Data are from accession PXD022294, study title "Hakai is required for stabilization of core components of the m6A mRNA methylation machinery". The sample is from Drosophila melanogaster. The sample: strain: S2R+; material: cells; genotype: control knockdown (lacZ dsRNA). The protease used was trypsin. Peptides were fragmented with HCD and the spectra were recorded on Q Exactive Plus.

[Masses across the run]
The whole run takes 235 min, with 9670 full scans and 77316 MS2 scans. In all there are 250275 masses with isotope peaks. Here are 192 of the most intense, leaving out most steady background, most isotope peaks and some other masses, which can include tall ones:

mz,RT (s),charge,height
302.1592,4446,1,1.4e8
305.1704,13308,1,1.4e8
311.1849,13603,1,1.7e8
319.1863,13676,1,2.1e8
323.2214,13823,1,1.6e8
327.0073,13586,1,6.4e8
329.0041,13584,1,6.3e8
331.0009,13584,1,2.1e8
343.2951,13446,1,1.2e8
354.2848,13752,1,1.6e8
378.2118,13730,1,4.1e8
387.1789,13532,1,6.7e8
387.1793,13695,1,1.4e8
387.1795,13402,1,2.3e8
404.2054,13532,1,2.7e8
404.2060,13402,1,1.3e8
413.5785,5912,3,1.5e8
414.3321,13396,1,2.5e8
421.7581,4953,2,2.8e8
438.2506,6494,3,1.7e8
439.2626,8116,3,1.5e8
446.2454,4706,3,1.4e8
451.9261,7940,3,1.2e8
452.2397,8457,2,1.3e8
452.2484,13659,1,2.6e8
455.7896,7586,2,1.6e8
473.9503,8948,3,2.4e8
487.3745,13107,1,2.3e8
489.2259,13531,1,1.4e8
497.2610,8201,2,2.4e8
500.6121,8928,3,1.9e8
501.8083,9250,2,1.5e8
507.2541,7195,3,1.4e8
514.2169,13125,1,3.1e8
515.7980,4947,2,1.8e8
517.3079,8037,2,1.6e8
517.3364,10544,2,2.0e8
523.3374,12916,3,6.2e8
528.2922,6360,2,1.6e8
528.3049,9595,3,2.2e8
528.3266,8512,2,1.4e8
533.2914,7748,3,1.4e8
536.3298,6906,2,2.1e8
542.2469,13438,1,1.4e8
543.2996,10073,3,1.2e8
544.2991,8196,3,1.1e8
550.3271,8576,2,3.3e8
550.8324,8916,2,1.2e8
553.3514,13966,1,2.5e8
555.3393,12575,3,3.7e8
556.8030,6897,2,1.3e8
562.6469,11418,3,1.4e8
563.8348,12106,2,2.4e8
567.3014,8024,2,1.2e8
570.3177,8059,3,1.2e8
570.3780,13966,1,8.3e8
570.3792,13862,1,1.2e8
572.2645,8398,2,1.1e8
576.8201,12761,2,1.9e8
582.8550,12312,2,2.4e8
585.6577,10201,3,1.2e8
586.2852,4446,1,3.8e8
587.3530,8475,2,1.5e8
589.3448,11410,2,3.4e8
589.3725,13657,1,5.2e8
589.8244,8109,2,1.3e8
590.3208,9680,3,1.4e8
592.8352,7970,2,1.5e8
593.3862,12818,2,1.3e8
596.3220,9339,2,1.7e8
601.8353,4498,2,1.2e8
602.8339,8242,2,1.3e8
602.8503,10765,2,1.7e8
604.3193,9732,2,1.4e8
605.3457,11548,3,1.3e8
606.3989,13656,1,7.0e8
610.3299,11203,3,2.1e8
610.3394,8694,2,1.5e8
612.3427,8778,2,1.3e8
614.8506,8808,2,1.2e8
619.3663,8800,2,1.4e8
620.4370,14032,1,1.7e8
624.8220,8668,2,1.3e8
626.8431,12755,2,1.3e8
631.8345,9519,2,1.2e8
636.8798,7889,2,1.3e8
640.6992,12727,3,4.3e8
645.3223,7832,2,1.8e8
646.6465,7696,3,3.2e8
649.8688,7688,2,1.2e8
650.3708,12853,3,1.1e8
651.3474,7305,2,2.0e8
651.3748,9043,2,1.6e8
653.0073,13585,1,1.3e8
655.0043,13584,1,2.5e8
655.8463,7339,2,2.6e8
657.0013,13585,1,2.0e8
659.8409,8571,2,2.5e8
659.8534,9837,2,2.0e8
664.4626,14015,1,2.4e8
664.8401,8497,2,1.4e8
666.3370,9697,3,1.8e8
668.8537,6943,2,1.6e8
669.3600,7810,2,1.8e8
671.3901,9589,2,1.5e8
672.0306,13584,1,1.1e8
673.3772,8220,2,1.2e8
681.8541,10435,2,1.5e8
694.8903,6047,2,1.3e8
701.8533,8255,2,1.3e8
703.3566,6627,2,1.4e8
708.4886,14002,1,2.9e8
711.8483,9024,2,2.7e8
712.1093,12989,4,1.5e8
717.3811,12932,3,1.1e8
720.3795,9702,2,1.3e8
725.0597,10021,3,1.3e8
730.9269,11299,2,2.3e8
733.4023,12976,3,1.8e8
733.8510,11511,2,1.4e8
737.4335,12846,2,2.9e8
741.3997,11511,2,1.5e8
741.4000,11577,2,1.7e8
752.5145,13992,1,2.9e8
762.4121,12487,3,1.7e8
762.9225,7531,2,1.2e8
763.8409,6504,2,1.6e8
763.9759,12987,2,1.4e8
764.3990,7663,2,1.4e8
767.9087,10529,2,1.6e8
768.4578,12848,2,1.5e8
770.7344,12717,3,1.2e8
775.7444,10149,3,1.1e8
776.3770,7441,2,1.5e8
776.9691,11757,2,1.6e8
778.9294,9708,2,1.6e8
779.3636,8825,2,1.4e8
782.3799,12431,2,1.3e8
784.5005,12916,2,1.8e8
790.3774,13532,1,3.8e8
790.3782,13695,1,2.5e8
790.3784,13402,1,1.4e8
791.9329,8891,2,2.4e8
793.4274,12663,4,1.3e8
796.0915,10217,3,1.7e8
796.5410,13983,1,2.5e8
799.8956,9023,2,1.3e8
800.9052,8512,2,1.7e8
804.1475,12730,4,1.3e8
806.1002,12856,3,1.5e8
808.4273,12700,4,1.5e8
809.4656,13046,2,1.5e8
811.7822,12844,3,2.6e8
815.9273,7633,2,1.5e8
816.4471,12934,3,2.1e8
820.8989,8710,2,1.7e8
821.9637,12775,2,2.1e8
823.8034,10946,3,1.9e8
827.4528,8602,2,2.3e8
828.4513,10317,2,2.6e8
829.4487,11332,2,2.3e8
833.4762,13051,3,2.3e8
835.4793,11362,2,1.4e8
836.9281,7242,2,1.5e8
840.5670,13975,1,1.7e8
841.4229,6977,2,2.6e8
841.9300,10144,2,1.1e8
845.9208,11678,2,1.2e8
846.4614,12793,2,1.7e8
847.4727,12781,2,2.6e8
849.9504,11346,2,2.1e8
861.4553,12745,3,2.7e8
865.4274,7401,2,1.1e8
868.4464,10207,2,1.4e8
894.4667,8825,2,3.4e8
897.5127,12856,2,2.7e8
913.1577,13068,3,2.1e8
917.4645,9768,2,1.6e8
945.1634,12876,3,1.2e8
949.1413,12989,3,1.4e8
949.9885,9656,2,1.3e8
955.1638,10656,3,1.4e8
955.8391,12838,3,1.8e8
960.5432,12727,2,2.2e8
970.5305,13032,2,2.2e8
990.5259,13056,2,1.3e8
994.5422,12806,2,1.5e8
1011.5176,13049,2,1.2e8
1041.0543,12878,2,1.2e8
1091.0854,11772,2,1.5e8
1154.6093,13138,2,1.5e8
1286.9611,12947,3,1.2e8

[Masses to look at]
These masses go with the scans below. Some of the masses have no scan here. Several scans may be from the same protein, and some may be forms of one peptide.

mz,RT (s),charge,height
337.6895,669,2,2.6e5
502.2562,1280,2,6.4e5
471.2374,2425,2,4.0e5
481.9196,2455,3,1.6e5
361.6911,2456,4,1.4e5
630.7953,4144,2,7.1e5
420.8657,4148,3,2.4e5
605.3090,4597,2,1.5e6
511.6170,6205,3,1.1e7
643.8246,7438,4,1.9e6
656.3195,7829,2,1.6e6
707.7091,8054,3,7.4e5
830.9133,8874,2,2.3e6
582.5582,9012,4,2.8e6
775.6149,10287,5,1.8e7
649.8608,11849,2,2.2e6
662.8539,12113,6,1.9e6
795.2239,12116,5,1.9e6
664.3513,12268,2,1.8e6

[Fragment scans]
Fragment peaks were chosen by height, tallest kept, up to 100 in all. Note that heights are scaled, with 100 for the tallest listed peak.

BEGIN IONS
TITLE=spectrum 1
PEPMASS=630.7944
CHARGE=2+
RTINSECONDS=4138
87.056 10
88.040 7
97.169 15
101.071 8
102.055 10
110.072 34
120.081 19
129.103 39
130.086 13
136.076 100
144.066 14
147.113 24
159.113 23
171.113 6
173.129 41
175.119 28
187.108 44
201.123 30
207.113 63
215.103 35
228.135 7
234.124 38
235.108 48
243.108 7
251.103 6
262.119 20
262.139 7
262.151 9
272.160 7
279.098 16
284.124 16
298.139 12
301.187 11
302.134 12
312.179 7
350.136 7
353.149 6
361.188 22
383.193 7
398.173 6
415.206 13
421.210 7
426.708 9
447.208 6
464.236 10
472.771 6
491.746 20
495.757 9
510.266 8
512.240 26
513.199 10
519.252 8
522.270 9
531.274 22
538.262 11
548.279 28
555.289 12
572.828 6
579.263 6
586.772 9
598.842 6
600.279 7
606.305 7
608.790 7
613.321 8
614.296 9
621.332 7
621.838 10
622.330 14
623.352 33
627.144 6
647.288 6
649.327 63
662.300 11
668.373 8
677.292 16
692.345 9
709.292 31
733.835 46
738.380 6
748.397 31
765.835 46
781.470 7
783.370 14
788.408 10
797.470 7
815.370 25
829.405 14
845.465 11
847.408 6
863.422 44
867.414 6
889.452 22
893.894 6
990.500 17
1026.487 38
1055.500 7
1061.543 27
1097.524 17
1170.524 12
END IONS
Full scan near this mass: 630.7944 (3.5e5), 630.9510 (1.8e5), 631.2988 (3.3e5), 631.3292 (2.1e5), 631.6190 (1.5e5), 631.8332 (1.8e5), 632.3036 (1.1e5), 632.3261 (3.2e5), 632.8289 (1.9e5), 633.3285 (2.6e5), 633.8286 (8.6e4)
Peptide: YAYDVTSQASR
Match probability: 0.99
Other contenders: nothing close
Protein: Protein son of sevenless (Sos, P26675)
Peak identities:
ion	m/z
immonium D	88.04
immonium Q	101.07
immonium Y	136.08
y1	175.12
a2	207.11
b2	235.11
y2	262.15
internal-AYD	350.14
b3	398.17
b4	513.20
y5	548.28
y6	649.33
y7	748.40
y8	863.42
y9	1026.49
y10	1097.52

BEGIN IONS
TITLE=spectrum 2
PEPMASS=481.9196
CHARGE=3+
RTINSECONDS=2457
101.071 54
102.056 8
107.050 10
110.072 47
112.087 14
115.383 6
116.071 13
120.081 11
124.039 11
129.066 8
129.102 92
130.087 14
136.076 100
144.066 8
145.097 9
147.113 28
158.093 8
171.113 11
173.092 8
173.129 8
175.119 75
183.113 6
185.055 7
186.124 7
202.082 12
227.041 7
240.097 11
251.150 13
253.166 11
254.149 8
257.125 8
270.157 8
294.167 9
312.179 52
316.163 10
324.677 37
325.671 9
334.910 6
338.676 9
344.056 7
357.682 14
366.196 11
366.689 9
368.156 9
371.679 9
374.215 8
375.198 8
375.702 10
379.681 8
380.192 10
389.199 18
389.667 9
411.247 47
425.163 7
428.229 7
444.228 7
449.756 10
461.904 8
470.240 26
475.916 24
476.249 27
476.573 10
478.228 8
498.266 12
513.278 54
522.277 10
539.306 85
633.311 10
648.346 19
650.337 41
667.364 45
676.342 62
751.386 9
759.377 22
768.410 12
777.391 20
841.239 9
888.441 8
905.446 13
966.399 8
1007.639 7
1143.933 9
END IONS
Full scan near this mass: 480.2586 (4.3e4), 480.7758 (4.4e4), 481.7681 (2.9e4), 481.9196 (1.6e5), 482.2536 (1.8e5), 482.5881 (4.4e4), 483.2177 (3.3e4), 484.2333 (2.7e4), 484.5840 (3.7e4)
Peptide: LRENYTQQVHR
Match probability: 0.99
Other contenders: nothing close
Protein: LD10349p (CT35580, Q9VK28)
Peak identities:
ion	m/z
immonium Q	101.07
immonium E	102.06
immonium H	110.07
immonium R-NH3	112.09
immonium Y	136.08
y1-NH3	158.09
y1	175.12
b2-NH3	253.17
internal-QQ	257.13
y4++	270.16
y2-H2O	294.17
y2	312.18
y5-NH3++	325.67
b5++	338.68
y6-H2O++	375.70
b6-H2O++	380.19
b6++	389.20
y3	411.25
b7-H2O++	444.23
p-H2O+++	475.92
p-NH3+++	476.25
b4	513.28
y4-NH3	522.28
y4	539.31
a5	648.35
y5-NH3	650.34
y5	667.36
b5	676.34
y6-NH3	751.39
b6-H2O	759.38
y6	768.41
b6	777.39
b7	905.45

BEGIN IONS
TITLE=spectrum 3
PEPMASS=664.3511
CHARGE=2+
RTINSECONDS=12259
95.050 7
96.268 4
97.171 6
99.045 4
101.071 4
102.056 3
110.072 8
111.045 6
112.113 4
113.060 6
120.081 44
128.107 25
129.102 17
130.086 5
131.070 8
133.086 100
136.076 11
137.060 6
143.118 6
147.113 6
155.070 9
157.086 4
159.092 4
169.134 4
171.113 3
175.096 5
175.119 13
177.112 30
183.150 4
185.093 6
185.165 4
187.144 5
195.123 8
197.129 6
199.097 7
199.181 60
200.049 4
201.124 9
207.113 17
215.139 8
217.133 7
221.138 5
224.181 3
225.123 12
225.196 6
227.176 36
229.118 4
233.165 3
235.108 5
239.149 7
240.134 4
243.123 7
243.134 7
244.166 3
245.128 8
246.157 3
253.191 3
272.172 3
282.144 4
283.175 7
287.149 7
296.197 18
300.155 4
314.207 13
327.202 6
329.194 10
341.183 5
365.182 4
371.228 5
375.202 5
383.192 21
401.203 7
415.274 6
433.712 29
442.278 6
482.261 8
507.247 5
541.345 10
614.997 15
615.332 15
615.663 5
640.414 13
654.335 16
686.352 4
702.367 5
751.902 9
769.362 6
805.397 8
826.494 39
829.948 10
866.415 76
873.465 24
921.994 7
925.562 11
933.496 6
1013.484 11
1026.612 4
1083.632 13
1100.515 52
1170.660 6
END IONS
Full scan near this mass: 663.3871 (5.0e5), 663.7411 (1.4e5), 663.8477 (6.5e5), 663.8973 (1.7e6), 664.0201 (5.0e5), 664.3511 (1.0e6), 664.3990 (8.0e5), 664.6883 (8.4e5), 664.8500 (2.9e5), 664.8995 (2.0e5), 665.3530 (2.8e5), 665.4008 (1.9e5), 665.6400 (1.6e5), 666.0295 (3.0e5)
Peptide: LLSFPDNFFAR at M+1
Match probability: 0.90
Other contenders: nothing close
Protein: LD10349p (CT35580, Q9VK28)
Peak identities:
ion	m/z
immonium F	120.08
y1	175.12
a2	199.18
b2	227.18
y2	246.16
b3-H2O	296.20
b3	314.21
y7++	433.71
y8++	507.25
y5	654.34
y6	769.36
y7	866.42
y8	1013.48
y9	1100.52

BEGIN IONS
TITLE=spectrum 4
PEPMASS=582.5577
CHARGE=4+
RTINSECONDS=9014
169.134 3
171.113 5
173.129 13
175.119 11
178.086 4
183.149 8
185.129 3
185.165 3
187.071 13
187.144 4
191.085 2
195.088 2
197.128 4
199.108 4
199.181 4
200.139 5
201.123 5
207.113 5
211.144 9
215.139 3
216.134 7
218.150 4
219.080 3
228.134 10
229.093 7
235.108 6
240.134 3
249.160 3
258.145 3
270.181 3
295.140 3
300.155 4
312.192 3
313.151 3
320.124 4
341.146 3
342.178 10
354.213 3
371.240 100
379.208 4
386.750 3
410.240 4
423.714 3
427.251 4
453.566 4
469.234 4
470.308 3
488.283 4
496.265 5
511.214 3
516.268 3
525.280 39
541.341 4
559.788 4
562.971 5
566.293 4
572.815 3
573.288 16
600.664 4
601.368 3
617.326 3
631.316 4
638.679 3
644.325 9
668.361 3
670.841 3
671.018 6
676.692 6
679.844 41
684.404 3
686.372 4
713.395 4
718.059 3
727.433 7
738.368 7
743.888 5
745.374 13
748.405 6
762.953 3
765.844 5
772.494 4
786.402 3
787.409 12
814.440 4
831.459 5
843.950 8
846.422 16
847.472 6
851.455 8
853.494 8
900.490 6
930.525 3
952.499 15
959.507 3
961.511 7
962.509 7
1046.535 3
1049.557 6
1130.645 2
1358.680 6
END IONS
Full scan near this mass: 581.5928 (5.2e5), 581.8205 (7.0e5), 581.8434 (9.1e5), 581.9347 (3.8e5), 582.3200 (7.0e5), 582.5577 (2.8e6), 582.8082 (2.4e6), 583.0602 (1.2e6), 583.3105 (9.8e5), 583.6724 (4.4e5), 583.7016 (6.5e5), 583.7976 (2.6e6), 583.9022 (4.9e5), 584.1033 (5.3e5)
Peptide: DALNNLLSKPGASSLTTAGHGFR
Match probability: 0.99
Other contenders: nothing close
Protein: Protein son of sevenless (Sos, P26675)
Peak identities:
ion	m/z
y1	175.12
b2	187.07
b3	300.16
internal-PGAS	313.15
internal-LNN	342.18
internal-KPGA	354.21
y3	379.21
y8++	423.71
y14+++	453.57
y15+++	496.27
b5-NH3	511.21
y4	516.27
y16+++	525.28
y17+++	562.97
y5	573.29
y18+++	600.66
y13++	631.32
y19+++	638.68
y6	644.33
y14-H2O++	670.84
y20+++	676.69
y14++	679.84
y15++	743.89
y7	745.37
y16++	787.41
y17++	843.95
y8	846.42
y18++	900.49
y9	959.51
y10	1046.54
b10-NH3	1049.56
y14	1358.68

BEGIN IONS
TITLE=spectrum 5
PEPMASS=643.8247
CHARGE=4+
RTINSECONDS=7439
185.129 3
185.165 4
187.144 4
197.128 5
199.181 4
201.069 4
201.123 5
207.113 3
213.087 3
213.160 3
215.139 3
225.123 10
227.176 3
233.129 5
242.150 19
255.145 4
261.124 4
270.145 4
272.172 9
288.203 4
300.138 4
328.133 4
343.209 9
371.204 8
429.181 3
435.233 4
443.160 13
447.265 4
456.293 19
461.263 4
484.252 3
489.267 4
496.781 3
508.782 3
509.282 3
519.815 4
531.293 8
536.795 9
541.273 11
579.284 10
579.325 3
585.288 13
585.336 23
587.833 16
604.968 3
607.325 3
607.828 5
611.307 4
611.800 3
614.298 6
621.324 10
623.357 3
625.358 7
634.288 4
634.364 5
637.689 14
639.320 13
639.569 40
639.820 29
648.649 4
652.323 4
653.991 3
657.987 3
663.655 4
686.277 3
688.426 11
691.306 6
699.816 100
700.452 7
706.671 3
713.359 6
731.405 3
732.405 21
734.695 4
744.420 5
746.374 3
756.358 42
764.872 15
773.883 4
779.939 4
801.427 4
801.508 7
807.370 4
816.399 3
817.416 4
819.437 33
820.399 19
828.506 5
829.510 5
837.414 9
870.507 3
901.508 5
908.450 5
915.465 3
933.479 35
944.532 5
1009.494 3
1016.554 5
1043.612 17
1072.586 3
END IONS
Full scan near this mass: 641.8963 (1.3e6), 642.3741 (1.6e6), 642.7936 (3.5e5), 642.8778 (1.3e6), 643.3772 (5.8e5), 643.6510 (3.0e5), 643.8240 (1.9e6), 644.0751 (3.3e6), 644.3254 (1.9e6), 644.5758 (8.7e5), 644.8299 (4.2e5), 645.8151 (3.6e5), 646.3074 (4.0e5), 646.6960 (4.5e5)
Peptide: RVDINDRPDSDDLKNSFELAPR
Match probability: 0.99
Other contenders: nothing close
Protein: Protein son of sevenless (Sos, P26675)
Peak identities:
ion	m/z
internal-LA	185.13
internal-PD	213.09
y2-NH3	255.15
y2	272.17
y3	343.21
b3	371.20
b7++	435.23
y4	456.29
y9++	531.29
b9++	541.27
y10-NH3++	579.33
b15+++	585.29
y5	585.34
y10++	587.83
b16+++	614.30
p-H2O++++	639.32
p-NH3++++	639.57
p-NH3++++ M+1	639.82
b12-NH3++	691.31
b12++	699.82
b6	713.36
y6	732.41
y19+++	734.70
y13++	746.37
b13++	756.36
y7-H2O	801.43
y7	819.44
b14++	820.40
y8-H2O	915.47
y8	933.48

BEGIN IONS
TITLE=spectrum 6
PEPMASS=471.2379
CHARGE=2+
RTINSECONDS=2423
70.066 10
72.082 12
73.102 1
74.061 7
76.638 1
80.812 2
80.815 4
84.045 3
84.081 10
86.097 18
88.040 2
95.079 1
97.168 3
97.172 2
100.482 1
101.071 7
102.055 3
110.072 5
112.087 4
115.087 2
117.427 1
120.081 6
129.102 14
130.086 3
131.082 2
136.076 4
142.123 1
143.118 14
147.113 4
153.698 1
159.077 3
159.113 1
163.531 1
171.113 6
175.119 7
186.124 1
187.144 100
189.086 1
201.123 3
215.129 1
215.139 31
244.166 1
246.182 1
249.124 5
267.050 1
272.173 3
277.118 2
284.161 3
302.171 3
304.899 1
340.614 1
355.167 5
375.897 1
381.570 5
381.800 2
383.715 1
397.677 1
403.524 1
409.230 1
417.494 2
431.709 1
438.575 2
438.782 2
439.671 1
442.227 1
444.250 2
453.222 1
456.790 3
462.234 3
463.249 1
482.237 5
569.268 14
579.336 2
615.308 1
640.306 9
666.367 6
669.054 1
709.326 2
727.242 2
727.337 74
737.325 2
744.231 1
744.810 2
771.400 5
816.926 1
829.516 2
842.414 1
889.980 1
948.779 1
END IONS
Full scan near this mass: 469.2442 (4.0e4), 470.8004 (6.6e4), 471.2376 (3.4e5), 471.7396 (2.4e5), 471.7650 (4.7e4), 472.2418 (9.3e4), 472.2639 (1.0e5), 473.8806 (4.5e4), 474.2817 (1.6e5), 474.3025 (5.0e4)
Peptide: TLSASGSYR
Match probability: 0.99
Other contenders: nothing close
Protein: COP9 signalosome complex subunit 3 (CSN3, Q8SYG2)
Peak identities:
ion	m/z
a1	74.06
immonium L/I	86.10
immonium R-NH3	112.09
internal-SA-CO	131.08
immonium Y	136.08
internal-SA	159.08
y1	175.12
a2	187.14
internal-LS	201.12
b2	215.14
b3-H2O	284.16
b3	302.17
y7-H2O++	355.17
b5-H2O	442.23
p-H2O++	462.23
y4	482.24
y5	569.27
y6	640.31
y7-H2O	709.33
y7	727.34

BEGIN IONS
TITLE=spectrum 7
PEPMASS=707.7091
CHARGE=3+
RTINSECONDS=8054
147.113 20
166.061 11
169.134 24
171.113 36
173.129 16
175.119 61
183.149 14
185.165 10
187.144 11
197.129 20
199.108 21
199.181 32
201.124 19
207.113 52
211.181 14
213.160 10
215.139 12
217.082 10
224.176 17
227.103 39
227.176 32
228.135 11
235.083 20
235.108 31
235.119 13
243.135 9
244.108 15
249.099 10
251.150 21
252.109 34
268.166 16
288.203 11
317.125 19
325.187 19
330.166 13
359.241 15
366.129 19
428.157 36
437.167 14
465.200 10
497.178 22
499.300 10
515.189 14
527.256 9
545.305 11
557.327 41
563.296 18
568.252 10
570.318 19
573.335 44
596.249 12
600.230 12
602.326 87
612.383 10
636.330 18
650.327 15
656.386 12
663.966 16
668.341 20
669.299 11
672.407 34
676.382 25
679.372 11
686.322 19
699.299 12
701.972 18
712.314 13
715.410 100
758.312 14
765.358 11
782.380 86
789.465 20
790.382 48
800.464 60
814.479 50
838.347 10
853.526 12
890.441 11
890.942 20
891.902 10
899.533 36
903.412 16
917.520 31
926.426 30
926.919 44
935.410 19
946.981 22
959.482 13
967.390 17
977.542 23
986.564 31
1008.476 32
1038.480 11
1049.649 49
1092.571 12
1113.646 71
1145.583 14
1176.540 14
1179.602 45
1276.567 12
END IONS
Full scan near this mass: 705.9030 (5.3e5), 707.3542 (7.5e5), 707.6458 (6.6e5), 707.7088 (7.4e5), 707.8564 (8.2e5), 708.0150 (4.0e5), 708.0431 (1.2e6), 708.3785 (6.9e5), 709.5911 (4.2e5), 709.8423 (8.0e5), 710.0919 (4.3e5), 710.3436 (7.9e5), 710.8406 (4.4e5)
Peptide: LHSASTANPEPVQLIQLM(+15.99)R
Match probability: 0.99
Other contenders: nothing close
Protein: COP9 signalosome complex subunit 3 (CSN3, Q8SYG2)
Peak identities:
ion	m/z
y1	175.12
b2	251.15
y4-CH4SO	499.30
y9++	557.33
y4	563.30
y5-CH4SO	612.38
b7-H2O	650.33
b7	668.34
y5	676.38
b8-NH3	765.36
b8	782.38
y6	789.47
y7-CH4SO	853.53
y7	917.52
b10	1008.48
y9-CH4SO	1049.65
y9	1113.65

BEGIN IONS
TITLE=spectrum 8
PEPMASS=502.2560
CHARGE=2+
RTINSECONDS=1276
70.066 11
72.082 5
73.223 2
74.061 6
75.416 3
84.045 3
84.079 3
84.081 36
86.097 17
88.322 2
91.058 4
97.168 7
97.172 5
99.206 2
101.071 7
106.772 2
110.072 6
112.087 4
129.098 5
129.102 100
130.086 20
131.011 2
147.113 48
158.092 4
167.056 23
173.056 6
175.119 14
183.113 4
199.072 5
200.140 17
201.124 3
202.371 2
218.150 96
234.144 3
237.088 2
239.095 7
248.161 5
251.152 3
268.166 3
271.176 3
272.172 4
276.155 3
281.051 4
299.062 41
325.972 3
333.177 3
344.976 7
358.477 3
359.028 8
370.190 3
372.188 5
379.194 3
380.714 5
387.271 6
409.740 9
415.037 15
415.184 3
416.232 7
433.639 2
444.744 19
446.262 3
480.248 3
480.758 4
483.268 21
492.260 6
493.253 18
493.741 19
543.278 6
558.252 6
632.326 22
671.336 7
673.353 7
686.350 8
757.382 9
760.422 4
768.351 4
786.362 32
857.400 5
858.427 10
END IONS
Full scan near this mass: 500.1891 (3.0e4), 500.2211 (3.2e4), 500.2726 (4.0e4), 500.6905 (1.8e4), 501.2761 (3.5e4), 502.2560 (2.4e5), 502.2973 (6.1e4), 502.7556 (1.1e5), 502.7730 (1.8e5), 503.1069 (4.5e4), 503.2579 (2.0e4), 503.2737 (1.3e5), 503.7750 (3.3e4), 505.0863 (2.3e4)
Peptide: unknown

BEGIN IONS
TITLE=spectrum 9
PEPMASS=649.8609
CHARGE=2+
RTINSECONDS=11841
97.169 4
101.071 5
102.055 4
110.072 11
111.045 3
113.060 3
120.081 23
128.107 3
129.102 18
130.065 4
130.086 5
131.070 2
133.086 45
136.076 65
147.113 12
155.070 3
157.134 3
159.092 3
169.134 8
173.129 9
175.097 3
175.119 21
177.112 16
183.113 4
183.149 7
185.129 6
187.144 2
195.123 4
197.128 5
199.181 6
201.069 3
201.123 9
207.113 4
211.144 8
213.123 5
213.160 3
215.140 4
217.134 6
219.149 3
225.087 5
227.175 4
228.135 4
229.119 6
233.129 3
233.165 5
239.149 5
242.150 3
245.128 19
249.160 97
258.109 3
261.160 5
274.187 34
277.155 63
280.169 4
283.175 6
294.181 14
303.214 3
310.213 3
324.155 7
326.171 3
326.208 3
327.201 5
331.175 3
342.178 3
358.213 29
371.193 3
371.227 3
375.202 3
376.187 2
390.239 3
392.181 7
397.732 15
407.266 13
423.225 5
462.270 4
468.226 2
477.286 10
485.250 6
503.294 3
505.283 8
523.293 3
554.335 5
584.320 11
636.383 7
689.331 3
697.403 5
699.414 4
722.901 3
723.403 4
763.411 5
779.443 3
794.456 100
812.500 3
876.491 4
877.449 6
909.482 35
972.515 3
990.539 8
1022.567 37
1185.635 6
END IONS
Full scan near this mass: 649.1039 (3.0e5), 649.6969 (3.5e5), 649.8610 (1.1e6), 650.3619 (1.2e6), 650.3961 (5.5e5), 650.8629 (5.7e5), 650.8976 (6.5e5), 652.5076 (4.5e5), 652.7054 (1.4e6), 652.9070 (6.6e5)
Peptide: LYIDPIVFYR
Match probability: 0.99
Other contenders: nothing close
Protein: LD10349p (CT35580, Q9VK28)
Peak identities:
ion	m/z
immonium F	120.08
immonium Y	136.08
y1	175.12
internal-PI-CO	183.15
internal-ID-CO	201.12
internal-PI	211.14
internal-IV	213.16
internal-ID	229.12
a2	249.16
b2	277.16
internal-PIV	310.21
internal-IDP	326.17
b3	390.24
internal-YID	392.18
y6++	397.73
y3-NH3	468.23
y3	485.25
internal-IVFY	523.29
y4	584.32
y5	697.40
y6	794.46
y7	909.48
y8	1022.57
y9	1185.64

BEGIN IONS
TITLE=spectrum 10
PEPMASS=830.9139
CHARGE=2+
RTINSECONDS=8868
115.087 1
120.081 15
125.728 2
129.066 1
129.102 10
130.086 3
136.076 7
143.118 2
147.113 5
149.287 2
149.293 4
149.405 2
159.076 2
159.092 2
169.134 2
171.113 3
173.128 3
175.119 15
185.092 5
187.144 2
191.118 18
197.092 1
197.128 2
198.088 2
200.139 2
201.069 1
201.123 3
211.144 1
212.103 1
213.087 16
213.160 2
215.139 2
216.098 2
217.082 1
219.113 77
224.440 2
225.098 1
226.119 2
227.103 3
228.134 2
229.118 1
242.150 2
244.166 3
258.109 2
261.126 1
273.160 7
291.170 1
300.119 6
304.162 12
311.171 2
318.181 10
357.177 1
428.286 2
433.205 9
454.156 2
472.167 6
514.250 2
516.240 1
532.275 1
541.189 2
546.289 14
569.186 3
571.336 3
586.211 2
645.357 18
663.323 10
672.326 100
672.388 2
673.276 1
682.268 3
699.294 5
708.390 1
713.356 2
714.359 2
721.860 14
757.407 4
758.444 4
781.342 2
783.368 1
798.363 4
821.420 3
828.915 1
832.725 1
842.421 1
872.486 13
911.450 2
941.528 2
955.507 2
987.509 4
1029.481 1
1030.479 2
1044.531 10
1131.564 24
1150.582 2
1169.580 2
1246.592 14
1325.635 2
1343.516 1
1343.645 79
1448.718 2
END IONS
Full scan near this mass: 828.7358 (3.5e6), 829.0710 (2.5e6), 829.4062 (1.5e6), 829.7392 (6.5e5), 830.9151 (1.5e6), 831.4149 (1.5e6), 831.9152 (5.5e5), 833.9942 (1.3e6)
Peptide: FAVPDSGDNIVLEER
Match probability: 0.99
Other contenders: nothing close
Protein: Protein son of sevenless (Sos, P26675)
Peak identities:
ion	m/z
immonium F	120.08
internal-AV-CO	143.12
internal-VP-CO	169.13
internal-AV	171.11
y1	175.12
internal-PD-CO	185.09
a2	191.12
internal-VP	197.13
internal-NI-CO	200.14
internal-PD	213.09
internal-IV	213.16
b2	219.11
internal-NI	228.13
internal-PDS	300.12
y2	304.16
b3	318.18
y3	433.21
internal-PDSGD	472.17
y4	546.29
internal-PDSGDN	586.21
y5	645.36
y12-H2O++	663.32
y12++	672.33
y13++	721.86
y6	758.44
y7	872.49
y8	987.51
y9	1044.53
y10	1131.56
y11	1246.59
y12-H2O	1325.64
y12	1343.65

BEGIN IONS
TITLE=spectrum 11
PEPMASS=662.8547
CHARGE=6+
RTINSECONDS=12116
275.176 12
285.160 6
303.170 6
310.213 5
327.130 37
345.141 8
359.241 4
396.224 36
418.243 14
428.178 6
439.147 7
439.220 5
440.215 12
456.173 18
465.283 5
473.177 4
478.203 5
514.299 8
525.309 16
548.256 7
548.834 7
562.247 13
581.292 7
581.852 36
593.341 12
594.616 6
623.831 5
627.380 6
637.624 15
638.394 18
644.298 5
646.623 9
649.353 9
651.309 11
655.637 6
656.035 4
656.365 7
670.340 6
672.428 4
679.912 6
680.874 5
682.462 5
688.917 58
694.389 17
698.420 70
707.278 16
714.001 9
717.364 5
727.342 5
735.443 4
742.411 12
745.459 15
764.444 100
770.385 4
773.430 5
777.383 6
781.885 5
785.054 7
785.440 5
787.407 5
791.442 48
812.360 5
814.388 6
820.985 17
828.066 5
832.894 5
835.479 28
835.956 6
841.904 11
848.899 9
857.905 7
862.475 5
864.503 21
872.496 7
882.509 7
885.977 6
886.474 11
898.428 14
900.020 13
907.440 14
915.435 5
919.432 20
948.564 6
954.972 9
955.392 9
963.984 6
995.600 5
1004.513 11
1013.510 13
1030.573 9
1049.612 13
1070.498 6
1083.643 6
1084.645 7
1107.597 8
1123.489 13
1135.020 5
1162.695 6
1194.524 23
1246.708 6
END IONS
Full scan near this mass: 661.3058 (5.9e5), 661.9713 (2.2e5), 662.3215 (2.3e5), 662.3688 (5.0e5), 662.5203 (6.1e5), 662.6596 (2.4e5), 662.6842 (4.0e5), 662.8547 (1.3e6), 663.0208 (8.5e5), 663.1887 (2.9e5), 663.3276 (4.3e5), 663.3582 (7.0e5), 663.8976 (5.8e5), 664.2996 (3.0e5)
Peptide: IVYAYGHDPPPIEHHLSVPNDEITLLTLHPLELAR at M+2
Match probability: 0.90
Other contenders: nothing close
Protein: Protein son of sevenless (Sos, P26675)
Peak identities:
ion	m/z
internal-PND	327.13
y3	359.24
y7++	418.24
internal-PNDE	456.17
internal-LTLH	465.28
internal-YGHD	473.18
y9++	525.31
y10++	581.85
y11++	638.39
y12-H2O++	679.91
y12++	688.92
y6	698.42
y13++	745.46
y7	835.48
b8	919.43
y8	948.56
b17-H2O++	954.97
b17++	963.98
b18-H2O++	1004.51
b18++	1013.51
y9	1049.61
y10	1162.70

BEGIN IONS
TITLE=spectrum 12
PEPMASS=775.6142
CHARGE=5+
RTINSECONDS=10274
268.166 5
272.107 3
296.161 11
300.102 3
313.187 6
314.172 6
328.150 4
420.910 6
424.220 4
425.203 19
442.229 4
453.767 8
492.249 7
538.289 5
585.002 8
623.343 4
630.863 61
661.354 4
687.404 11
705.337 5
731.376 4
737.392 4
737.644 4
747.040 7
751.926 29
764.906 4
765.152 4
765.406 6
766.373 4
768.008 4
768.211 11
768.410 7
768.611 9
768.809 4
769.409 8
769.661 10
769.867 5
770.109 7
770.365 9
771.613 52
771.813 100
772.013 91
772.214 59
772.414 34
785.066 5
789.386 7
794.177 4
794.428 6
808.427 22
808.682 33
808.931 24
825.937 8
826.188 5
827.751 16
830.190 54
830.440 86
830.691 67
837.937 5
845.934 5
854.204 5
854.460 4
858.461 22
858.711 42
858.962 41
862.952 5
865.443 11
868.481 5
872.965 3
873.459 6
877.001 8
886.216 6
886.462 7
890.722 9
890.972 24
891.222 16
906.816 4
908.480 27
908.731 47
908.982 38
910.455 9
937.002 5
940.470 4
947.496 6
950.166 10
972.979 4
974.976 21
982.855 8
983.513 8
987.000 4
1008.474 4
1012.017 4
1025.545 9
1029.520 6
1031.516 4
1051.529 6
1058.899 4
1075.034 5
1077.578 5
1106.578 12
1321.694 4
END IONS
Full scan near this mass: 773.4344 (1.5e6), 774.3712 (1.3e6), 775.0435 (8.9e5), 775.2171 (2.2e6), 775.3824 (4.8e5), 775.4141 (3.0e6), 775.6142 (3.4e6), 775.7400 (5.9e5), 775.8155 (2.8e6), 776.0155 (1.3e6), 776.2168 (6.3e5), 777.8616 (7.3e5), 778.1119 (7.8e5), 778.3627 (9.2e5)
Peptide: no peptide assigned

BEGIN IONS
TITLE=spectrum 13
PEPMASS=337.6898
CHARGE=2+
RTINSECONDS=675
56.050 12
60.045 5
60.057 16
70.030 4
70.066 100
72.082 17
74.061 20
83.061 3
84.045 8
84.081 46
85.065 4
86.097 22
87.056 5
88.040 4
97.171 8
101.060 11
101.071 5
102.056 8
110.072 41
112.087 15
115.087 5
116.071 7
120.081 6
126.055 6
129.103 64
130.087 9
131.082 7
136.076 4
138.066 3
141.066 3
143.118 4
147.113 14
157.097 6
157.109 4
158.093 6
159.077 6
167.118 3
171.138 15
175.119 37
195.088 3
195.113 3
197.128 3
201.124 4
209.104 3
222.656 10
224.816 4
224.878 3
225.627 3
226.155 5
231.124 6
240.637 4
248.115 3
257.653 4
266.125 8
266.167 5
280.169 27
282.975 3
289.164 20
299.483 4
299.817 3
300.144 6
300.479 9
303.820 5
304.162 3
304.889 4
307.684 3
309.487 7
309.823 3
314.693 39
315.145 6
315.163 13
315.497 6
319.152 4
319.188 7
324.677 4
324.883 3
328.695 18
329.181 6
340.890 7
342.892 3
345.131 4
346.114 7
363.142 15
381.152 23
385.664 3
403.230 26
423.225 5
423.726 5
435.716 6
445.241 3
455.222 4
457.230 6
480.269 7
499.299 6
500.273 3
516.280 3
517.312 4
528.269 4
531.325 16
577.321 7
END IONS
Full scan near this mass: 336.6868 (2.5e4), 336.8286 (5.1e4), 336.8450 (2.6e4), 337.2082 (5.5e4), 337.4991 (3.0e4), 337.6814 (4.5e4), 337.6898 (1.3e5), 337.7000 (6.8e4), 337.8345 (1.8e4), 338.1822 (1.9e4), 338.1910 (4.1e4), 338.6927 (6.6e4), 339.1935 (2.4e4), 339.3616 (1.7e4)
Peptide: no reliable match

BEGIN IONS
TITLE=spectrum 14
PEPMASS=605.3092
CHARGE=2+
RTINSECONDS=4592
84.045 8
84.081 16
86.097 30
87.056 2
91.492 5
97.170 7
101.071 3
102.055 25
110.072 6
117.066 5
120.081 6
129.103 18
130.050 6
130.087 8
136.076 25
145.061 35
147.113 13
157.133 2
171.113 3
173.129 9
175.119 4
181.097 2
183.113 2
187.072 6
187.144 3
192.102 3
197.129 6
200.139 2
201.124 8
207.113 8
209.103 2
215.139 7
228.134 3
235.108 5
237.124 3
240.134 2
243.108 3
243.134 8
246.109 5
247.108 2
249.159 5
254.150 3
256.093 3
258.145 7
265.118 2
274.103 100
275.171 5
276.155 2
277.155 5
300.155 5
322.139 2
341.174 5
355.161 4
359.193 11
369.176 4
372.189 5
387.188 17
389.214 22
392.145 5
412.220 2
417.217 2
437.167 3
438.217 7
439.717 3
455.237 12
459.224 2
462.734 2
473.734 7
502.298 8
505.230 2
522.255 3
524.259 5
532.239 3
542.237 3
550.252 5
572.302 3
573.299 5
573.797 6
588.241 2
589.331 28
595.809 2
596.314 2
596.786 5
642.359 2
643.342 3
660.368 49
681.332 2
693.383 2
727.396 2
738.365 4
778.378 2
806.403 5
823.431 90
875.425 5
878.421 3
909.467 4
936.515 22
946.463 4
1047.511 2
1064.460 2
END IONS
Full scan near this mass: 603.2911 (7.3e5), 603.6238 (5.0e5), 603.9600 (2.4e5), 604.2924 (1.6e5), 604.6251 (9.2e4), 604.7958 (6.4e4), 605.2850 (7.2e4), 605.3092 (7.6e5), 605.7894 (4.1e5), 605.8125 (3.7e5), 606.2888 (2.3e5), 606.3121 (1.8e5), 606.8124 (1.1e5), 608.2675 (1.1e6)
Peptide: SGEIYASINQK
Match probability: 0.99
Other contenders: nothing close
Protein: COP9 signalosome complex subunit 3 (CSN3, Q8SYG2)
Peak identities:
ion	m/z
immonium E-H2O	84.05
immonium K-NH3	84.08
immonium L/I	86.10
immonium N	87.06
immonium Q	101.07
immonium E	102.06
a2	117.07
y1-H2O	129.10
y1-NH3	130.09
immonium Y	136.08
b2	145.06
y1	147.11
internal-SI-CO	173.13
internal-SI-H2O	183.11
internal-GE	187.07
internal-IN-CO	200.14
internal-SI	201.12
internal-YA-CO	207.11
internal-EI-CO	215.14
internal-IN	228.13
internal-YA	235.11
internal-NQ	243.11
internal-EI	243.13
a3	246.11
internal-IY-CO	249.16
b3-H2O	256.09
y2-NH3	258.15
b3	274.10
y2	275.17
internal-IY	277.16
internal-GEI	300.16
internal-YAS	322.14
a4	359.19
b4-H2O	369.18
y3-NH3	372.19
b4	387.19
y3	389.21
y7++	412.22
y4	502.30
a5	522.26
b5-H2O	532.24
b5	550.25
y5-NH3	572.30
y5	589.33
y6-H2O	642.36
y6-NH3	643.34
y6	660.37
y7-NH3	806.40
y7	823.43
y8	936.52
Probable second peptide in the scan: YTAHDISFEK (2+, m/z 605.79): b2 265.12, y2 276.16, b5 588.24, y6 738.37, y7 875.43, y8 946.46, y9 1047.51

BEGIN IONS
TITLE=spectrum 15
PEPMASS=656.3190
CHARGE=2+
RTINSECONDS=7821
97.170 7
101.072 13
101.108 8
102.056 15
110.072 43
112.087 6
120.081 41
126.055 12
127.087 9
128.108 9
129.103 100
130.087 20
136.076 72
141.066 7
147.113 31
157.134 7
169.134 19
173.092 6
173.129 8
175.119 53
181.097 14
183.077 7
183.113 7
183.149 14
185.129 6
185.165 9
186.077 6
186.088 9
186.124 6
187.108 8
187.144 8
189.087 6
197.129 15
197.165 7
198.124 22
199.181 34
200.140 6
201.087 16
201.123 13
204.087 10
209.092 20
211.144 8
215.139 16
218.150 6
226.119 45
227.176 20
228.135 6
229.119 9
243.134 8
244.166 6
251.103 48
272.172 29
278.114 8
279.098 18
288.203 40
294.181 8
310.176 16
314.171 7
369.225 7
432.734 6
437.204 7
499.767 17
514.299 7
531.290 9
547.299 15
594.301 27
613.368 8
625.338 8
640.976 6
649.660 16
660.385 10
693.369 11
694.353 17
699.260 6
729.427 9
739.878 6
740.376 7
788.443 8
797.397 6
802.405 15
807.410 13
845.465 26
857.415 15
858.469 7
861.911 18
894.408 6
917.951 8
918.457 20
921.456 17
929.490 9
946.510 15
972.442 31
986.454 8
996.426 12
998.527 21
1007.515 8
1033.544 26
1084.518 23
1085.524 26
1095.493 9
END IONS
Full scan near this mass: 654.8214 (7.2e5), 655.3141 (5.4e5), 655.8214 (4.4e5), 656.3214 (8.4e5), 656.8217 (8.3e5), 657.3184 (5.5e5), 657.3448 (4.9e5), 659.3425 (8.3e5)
Peptide: DYSTGQLSWVR
Match probability: 0.99
Other contenders: nothing close
Protein: LD10349p (CT35580, Q9VK28)
Peak identities:
ion	m/z
immonium Q	101.07
immonium R-NH3	112.09
immonium Y	136.08
y1	175.12
a2	251.10
b2	279.10
y4	547.30
y5	660.39
y6	788.44
y7	845.47
y8-NH3	929.49
y8	946.51
y9	1033.54

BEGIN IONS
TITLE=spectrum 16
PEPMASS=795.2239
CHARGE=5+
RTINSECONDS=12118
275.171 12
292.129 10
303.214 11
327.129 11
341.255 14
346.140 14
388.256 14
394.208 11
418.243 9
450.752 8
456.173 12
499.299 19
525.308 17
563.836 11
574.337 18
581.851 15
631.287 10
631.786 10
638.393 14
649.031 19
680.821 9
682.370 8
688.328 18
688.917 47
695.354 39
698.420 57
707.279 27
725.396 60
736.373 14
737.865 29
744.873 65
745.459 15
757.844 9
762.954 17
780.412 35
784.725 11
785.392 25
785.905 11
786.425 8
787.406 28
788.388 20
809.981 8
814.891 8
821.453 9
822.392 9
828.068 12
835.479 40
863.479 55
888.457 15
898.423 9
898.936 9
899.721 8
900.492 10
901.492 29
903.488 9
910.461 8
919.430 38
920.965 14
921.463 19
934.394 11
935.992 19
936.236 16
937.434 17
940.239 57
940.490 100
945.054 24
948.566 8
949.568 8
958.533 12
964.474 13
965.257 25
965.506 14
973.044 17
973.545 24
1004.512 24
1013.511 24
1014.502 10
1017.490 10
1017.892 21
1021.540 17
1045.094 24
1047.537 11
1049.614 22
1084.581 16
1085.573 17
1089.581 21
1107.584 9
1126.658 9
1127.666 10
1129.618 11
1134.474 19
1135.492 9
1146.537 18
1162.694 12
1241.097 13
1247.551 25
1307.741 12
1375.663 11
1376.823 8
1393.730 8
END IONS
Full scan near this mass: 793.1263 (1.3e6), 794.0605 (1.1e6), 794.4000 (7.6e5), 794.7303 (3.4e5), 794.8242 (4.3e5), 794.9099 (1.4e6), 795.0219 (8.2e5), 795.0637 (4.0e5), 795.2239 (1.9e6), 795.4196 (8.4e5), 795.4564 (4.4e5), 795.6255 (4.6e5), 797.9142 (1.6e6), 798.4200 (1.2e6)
Peptide: IVYAYGHDPPPIEHHLSVPNDEITLLTLHPLELAR at M+2
Match probability: 0.90
Other contenders: nothing close
Protein: Protein son of sevenless (Sos, P26675)
Peak identities:
ion	m/z
internal-AYG	292.13
internal-PND	327.13
y7++	418.24
internal-PNDE	456.17
y9++	525.31
y10++	581.85
y11++	638.39
y17+++	649.03
y12++	688.92
y6	698.42
y13++	745.46
b21+++	784.73
y14++	809.98
y7	835.48
b8	919.43
y8	948.57
y8 M+1	949.57
y17++	973.04
y17++ M+1	973.55
b18-H2O++	1004.51
b18++	1013.51
y27+++	1017.89
y9	1049.61
y10	1162.69
b22++	1241.10
y12	1376.82

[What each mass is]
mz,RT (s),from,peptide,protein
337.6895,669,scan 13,unknown,-
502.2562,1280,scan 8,unknown,-
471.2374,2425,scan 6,TLSASGSYR,CSN3
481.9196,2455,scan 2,LRENYTQQVHR,LD10349p (Q9VK28)
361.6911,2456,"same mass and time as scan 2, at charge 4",LRENYTQQVHR,LD10349p (Q9VK28)
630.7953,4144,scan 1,YAYDVTSQASR,Sos
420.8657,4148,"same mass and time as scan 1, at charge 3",YAYDVTSQASR,Sos
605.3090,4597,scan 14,SGEIYASINQK,CSN3
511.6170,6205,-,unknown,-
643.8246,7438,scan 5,RVDINDRPDSDDLKNSFELAPR,Sos
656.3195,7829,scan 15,DYSTGQLSWVR,LD10349p (Q9VK28)
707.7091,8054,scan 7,LHSASTANPEPVQLIQLM(+15.99)R,CSN3
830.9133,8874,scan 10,FAVPDSGDNIVLEER,Sos
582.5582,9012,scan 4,DALNNLLSKPGASSLTTAGHGFR,Sos
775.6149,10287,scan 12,unknown,-
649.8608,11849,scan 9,LYIDPIVFYR,LD10349p (Q9VK28)
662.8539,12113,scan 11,IVYAYGHDPPPIEHHLSVPNDEITLLTLHPLELAR at M+2,Sos
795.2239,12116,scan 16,IVYAYGHDPPPIEHHLSVPNDEITLLTLHPLELAR at M+2,Sos
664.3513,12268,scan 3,LLSFPDNFFAR at M+1,LD10349p (Q9VK28)

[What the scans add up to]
- Scans 1, 4, 5, 10, 11 and 16: 5 peptides of Protein son of sevenless (Sos, P26675). These scans cover residues 343-376, 540-561, 619-633 and 801-835 of its 1596 residues.
- Scans 2, 3, 9 and 15: 4 peptides of LD10349p (CT35580, Q9VK28). These scans cover residues 335-345, 766-775, 848-858 and 908-918 of its 1257 residues.
- Scans 6, 7 and 14: 3 peptides of COP9 signalosome complex subunit 3 (CSN3, Q8SYG2). These scans cover residues 14-22, 66-84 and 360-370 of its 445 residues.